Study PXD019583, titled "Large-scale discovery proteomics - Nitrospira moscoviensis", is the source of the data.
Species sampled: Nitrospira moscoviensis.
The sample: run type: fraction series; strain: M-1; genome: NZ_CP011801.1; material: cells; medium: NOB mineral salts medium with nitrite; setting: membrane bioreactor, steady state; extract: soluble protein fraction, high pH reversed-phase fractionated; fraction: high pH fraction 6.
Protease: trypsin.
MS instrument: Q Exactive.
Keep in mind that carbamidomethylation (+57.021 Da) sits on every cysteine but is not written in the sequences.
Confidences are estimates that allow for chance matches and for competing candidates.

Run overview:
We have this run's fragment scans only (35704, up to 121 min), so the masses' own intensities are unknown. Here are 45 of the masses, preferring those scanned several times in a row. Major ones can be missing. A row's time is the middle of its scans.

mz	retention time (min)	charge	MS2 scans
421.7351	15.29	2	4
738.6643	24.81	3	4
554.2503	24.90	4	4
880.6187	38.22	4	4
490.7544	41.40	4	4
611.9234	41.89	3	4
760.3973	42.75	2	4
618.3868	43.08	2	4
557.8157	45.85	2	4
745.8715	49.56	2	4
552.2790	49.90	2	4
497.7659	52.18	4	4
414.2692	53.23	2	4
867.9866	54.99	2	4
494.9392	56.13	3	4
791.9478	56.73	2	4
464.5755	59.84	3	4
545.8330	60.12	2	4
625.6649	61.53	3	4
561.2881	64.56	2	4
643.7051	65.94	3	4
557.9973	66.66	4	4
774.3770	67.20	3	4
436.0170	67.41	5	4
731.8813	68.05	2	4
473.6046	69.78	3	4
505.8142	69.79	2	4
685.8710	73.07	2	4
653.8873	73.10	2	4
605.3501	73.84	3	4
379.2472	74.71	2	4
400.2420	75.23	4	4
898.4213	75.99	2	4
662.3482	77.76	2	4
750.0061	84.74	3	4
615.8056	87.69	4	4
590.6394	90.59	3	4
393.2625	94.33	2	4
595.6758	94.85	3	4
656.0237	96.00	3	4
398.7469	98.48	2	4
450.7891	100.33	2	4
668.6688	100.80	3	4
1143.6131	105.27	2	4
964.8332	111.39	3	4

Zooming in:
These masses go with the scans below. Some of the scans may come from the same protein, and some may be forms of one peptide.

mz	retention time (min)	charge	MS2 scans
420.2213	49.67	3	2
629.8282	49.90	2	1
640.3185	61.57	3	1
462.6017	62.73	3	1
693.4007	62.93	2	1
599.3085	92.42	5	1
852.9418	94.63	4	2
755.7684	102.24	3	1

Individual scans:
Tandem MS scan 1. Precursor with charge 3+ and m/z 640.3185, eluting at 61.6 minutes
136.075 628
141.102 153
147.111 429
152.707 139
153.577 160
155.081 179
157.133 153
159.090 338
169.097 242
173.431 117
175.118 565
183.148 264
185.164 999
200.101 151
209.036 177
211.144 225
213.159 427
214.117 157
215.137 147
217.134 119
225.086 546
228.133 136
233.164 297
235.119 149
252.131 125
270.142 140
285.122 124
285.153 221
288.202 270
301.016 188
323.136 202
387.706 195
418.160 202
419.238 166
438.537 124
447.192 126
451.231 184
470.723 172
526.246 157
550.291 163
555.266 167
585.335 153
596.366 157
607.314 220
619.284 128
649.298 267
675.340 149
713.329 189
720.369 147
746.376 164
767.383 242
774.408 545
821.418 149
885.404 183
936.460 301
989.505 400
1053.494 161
Sequence: HSVMAIAGVPATAYEM(+15.99)VR
Probability correct: 0.90
Also possible: none
Explained peaks: {"136.075": "Y immonium", "175.118": "y1", "526.246": "b5", "713.329": "y5", "767.383": "b8", "885.404": "y7", "989.505": "y9-CH4SO", "1053.494": "y9"}

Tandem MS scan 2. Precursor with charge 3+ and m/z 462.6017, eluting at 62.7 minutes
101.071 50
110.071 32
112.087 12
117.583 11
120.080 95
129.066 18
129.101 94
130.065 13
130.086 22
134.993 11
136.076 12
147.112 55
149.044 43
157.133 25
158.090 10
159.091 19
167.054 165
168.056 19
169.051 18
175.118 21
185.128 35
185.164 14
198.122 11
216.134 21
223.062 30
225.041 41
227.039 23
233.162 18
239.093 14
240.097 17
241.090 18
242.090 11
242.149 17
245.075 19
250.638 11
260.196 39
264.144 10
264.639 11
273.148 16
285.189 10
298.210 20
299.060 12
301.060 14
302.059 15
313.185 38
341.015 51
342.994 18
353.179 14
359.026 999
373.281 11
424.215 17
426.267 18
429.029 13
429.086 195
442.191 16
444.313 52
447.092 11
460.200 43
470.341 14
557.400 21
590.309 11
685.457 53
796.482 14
Sequence: SKDELQGAIALLK
Probability correct: 0.90
Also possible: none
Explained peaks: {"101.071": "Q immonium", "129.101": "y1-H2O", "130.086": "y1-NH3", "147.112": "y1", "198.122": "b2-H2O", "216.134": "b2", "260.196": "y2", "373.281": "y3", "442.191": "b4-H2O", "444.313": "y4", "460.200": "b4", "557.400": "y5", "685.457": "y7", "796.482": "y8-NH3"}

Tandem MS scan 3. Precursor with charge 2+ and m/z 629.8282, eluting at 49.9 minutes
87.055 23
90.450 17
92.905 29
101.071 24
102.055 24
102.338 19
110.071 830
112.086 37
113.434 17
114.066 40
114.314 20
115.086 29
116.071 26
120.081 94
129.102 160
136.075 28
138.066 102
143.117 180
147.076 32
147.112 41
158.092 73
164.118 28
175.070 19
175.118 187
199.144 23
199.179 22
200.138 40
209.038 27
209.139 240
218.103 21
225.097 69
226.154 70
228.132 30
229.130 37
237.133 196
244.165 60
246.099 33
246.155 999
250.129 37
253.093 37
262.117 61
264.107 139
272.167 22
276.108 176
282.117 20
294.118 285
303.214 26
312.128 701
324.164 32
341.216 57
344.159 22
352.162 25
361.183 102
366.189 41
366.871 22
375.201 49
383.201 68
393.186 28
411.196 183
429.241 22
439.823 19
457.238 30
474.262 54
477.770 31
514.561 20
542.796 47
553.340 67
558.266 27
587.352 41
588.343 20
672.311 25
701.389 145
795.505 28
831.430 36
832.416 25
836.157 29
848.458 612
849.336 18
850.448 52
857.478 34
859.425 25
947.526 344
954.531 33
Sequence: SSHVFNLLDAR
Probability correct: 0.99
Also possible: none
Explained peaks: {"87.055": "N immonium", "110.071": "H immonium", "112.086": "R-NH3 immonium", "120.081": "F immonium", "147.076": "a2", "158.092": "y1-NH3", "175.070": "b2", "175.118": "y1", "200.138": "NL-CO internal", "209.139": "HV-CO internal", "225.097": "SH internal", "228.132": "NL internal", "229.130": "y2-NH3", "237.133": "HV internal", "246.155": "y2", "262.117": "FN internal", "294.118": "b3-H2O", "312.128": "b3", "324.164": "SHV internal", "341.216": "NLL internal", "344.159": "y3-NH3", "361.183": "y3", "375.201": "FNL internal", "383.201": "a4", "393.186": "b4-H2O", "411.196": "b4", "457.238": "y4-NH3", "474.262": "y4", "542.796": "y9++", "558.266": "b5", "587.352": "y5", "672.311": "b6", "701.389": "y6", "831.430": "y7-NH3", "848.458": "y7", "947.526": "y8"}

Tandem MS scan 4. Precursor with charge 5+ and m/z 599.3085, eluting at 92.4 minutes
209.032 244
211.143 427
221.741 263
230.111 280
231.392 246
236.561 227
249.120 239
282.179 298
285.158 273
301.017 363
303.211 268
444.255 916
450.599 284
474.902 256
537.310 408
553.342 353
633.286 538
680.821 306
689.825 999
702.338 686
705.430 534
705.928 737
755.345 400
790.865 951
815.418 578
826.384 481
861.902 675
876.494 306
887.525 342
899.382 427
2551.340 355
Sequence: DGHSHPAHISPEIMAAALAGIVIEEPATR isolated at M+2
Probability correct: 0.90
Also possible: none
Explained peaks: {"444.255": "y4", "633.286": "b12++", "680.821": "b13-H2O++", "689.825": "b13++", "702.338": "y6", "755.345": "b14++", "790.865": "b15++", "815.418": "y7", "826.384": "b16++", "861.902": "b17++"}

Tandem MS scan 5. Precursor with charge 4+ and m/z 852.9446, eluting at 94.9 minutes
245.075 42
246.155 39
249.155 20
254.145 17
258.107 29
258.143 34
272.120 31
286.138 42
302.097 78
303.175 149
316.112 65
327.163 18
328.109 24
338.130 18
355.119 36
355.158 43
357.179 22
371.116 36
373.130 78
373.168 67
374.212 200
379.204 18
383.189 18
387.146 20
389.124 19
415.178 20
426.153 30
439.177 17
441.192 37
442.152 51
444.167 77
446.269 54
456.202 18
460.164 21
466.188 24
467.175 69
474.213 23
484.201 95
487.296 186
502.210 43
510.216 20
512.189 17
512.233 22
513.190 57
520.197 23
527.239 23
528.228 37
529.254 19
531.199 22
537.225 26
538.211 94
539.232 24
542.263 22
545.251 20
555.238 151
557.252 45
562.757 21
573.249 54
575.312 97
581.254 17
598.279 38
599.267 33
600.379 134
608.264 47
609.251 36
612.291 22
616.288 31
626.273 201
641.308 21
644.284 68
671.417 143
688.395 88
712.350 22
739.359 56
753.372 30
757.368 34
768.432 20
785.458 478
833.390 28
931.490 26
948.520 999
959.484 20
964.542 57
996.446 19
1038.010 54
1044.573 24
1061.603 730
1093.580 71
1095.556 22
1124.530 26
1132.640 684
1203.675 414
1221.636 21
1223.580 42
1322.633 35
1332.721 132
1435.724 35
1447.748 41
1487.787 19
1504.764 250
Sequence: LQHYYQYQVVLKPSPDDIQELYLESLAR
Probability correct: 0.90
Also possible: none
Explained peaks: {"246.155": "y2", "379.204": "b3", "446.269": "y4", "542.263": "b4", "562.757": "b8++", "575.312": "y5", "612.291": "b9++", "688.395": "y6", "833.390": "b6", "964.542": "y8", "996.446": "b7", "1038.010": "b17++", "1093.580": "y9", "1221.636": "y10", "1223.580": "b9", "1322.633": "b10", "1435.724": "b11"}

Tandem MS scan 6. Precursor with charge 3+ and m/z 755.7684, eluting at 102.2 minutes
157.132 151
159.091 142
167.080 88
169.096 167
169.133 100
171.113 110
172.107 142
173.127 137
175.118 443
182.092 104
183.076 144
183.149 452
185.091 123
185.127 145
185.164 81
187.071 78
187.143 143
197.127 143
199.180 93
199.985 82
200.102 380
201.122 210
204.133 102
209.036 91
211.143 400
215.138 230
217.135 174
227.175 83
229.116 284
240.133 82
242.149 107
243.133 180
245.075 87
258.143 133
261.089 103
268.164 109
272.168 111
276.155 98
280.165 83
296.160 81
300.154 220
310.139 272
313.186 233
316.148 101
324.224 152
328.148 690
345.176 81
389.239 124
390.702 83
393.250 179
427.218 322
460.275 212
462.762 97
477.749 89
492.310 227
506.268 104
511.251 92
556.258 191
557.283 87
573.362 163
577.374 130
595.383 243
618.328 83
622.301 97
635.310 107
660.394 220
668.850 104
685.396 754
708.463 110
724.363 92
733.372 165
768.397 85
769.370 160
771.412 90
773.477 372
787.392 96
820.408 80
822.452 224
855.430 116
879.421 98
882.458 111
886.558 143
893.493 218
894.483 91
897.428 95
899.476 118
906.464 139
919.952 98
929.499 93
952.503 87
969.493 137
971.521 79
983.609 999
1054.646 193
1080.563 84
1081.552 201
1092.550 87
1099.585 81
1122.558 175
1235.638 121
Sequence: QALTDKEIAQLAPLLSLALEK
Probability correct: 0.99
Also possible: none
Explained peaks: {"172.107": "a2", "182.092": "b2-H2O", "183.076": "b2-NH3", "200.102": "b2", "258.143": "y2-H2O", "276.155": "y2", "296.160": "b3-NH3", "313.186": "b3", "345.176": "TDK internal", "389.239": "y3", "460.275": "y4", "492.310": "y9++", "511.251": "b5-H2O", "573.362": "y5", "595.383": "PLLSLA internal", "660.394": "y6", "768.397": "b7-H2O", "769.370": "b7-NH3", "773.477": "y7", "882.458": "b8-NH3", "886.558": "y8", "899.476": "b8", "952.503": "b9-H2O", "983.609": "y9", "1054.646": "y10", "1080.563": "b10-H2O", "1081.552": "b10-NH3"}

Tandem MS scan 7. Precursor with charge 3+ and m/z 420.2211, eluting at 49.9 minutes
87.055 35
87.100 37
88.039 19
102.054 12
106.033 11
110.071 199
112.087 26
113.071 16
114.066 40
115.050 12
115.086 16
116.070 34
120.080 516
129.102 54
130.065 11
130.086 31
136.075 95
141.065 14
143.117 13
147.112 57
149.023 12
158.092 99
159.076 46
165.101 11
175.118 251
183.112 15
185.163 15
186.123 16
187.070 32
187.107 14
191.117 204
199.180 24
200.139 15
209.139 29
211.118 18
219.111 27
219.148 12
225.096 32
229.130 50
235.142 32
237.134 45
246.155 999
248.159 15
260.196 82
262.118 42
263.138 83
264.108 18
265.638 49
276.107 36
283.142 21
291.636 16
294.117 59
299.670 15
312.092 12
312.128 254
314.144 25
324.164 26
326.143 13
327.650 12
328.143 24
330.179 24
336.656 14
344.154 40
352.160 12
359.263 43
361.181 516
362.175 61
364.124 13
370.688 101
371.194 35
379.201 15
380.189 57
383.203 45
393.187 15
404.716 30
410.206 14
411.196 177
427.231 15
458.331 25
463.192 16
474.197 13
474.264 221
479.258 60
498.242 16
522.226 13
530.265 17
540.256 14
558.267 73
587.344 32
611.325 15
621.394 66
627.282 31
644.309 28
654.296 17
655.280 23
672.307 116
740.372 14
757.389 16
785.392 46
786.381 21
The same neutral mass as scan 3, at another charge and at about the same time. Shared peaks include scan 3's b4, b5, b6, y1, y2, y3, y4 and y5.
Sequence: SSHVFNLLDAR
Probability correct: 0.99
Also possible: none
Explained peaks: {"87.055": "N immonium", "88.039": "D immonium", "110.071": "H immonium", "112.087": "R-NH3 immonium", "120.080": "F immonium", "158.092": "y1-NH3", "159.076": "DA-CO internal", "175.118": "y1", "187.070": "DA internal", "209.139": "HV-CO internal", "225.096": "SH internal", "229.130": "y2-NH3", "237.134": "HV internal", "246.155": "y2", "262.118": "FN internal", "294.117": "b3-H2O", "312.128": "b3", "324.164": "SHV internal", "327.650": "b6-H2O++", "328.143": "b6-NH3++", "336.656": "b6++", "344.154": "y3-NH3", "361.181": "y3", "383.203": "a4", "393.187": "b4-H2O", "411.196": "b4", "474.264": "y4", "498.242": "HVFN internal", "530.265": "a5", "540.256": "b5-H2O", "558.267": "b5", "587.344": "y5", "644.309": "a6", "654.296": "b6-H2O", "655.280": "b6-NH3", "672.307": "b6", "757.389": "a7", "785.392": "b7"}

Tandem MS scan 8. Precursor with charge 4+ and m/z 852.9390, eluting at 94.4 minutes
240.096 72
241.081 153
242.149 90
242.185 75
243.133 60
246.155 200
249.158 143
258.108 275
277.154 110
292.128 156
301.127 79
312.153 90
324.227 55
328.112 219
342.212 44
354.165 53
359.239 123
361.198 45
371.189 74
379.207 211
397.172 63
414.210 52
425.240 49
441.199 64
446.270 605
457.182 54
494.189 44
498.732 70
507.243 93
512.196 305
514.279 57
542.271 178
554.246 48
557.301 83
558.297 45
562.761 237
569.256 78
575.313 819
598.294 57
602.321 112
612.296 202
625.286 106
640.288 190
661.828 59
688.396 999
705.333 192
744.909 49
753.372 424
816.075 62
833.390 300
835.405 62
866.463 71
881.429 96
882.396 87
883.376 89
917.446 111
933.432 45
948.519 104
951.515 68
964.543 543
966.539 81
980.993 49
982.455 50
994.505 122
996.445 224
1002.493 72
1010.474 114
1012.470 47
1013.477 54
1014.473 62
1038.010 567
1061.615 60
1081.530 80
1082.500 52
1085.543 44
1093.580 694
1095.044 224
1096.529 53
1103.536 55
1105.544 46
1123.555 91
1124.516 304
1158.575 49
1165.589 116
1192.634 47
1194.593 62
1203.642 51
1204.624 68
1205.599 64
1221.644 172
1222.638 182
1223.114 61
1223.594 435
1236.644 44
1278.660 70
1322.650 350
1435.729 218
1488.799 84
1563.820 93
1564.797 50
The same precursor as scan 5 and at about the same time. Shared peaks include that scan's b17++, y2, y4, y5, y6, y8, y9 and y10.
Sequence: LQHYYQYQVVLKPSPDDIQELYLESLAR
Probability correct: 0.99
Also possible: none
Explained peaks: {"240.096": "QE-H2O internal", "242.149": "b2", "242.185": "LK internal", "243.133": "EL internal", "246.155": "y2", "249.158": "LY-CO internal", "258.108": "QE internal", "277.154": "LY internal", "292.128": "YQ internal", "301.127": "HY internal", "328.112": "PDD internal", "342.212": "y3-NH3", "359.239": "y3", "361.198": "b3-H2O", "371.189": "IQE internal", "379.207": "b3", "397.172": "PSPD internal", "441.199": "PDDI internal", "446.270": "y4", "498.732": "b7++", "512.196": "PSPDD internal", "514.279": "a4", "542.271": "b4", "554.246": "b8-NH3++", "557.301": "y5-H2O", "562.761": "b8++", "569.256": "PDDIQ internal", "575.313": "y5", "602.321": "y10-H2O++", "612.296": "b9++", "661.828": "b10++", "688.396": "y6", "705.333": "b5", "833.390": "b6", "964.543": "y8", "996.445": "b7", "1038.010": "b17++", "1085.543": "b18-H2O++", "1093.580": "y9", "1124.516": "b8", "1158.575": "b19++", "1203.642": "y10-H2O", "1204.624": "y10-NH3", "1221.644": "y10", "1222.638": "y10 isotope", "1223.114": "b20++", "1223.594": "b9", "1322.650": "b10", "1435.729": "b11", "1563.820": "b12", "1564.797": "y13"}

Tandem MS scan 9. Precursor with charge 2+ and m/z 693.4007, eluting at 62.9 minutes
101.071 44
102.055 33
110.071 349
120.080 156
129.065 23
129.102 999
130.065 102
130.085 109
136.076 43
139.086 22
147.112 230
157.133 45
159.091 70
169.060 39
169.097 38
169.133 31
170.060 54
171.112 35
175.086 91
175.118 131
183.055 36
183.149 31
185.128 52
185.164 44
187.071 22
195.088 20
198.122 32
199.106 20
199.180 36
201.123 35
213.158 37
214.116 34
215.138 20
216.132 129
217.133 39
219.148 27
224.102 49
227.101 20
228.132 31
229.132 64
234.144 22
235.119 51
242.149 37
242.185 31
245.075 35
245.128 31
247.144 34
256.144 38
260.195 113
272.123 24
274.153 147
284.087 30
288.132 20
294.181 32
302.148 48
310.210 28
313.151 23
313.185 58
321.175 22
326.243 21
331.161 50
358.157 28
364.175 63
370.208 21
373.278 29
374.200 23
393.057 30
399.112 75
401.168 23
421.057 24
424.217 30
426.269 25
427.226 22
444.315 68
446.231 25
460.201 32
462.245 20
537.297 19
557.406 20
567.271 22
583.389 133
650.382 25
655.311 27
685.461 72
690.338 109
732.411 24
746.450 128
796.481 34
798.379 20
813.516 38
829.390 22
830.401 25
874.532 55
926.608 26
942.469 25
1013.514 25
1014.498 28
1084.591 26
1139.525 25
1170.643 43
The same neutral mass as scan 2, at another charge and at about the same time. Shared peaks include that scan's b2, b4, y1, y2, y3, y4, y5 and y7.
Sequence: SKDELQGAIALLK
Probability correct: 0.99
Also possible: none
Explained peaks: {"101.071": "Q immonium", "102.055": "E immonium", "129.102": "y1-H2O", "130.085": "y1-NH3", "147.112": "y1", "198.122": "b2-H2O", "199.106": "b2-NH3", "216.132": "b2", "242.185": "y2-H2O", "260.195": "y2", "313.151": "b3-H2O", "331.161": "b3", "373.278": "y3", "444.315": "y4", "460.201": "b4", "557.406": "y5", "685.461": "y7", "796.481": "y8-NH3", "813.516": "y8", "829.390": "b8", "926.608": "y9", "1013.514": "b10"}

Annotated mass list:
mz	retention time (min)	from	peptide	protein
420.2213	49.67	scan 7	SSHVFNLLDAR	glyQ
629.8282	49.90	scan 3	SSHVFNLLDAR	glyQ
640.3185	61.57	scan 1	HSVMAIAGVPATAYEM(+15.99)VR	Putative Proteasome, beta subunit (A0A0K2G8F0)
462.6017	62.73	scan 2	SKDELQGAIALLK	Nucleotide-binding protein NITMOv2_0611 (A0A0K2G8W6)
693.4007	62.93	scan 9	SKDELQGAIALLK	Nucleotide-binding protein NITMOv2_0611 (A0A0K2G8W6)
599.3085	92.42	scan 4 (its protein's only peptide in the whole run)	DGHSHPAHISPEIMAAALAGIVIEEPATR isolated at M+2	Uncharacterized protein (A0A0K2GKH1) (rests on one peptide)
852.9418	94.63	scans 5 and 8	LQHYYQYQVVLKPSPDDIQELYLESLAR	glyQ
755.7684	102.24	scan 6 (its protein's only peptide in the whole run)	QALTDKEIAQLAPLLSLALEK	Uncharacterized protein (A0A0K2GKH1) (rests on one peptide)

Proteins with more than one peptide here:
- Scans 3, 5, 7 and 8: 2 peptides of Glycine--tRNA ligase alpha subunit (glyQ, A0A0K2GF60). These scans cover residues 71-98 and 242-252 of its 307 residues.
- Scans 4 and 6: 2 peptides of Uncharacterized protein (NITMOv2_4758, A0A0K2GKH1). These scans cover residues 34-62 and 76-96 of its 226 residues.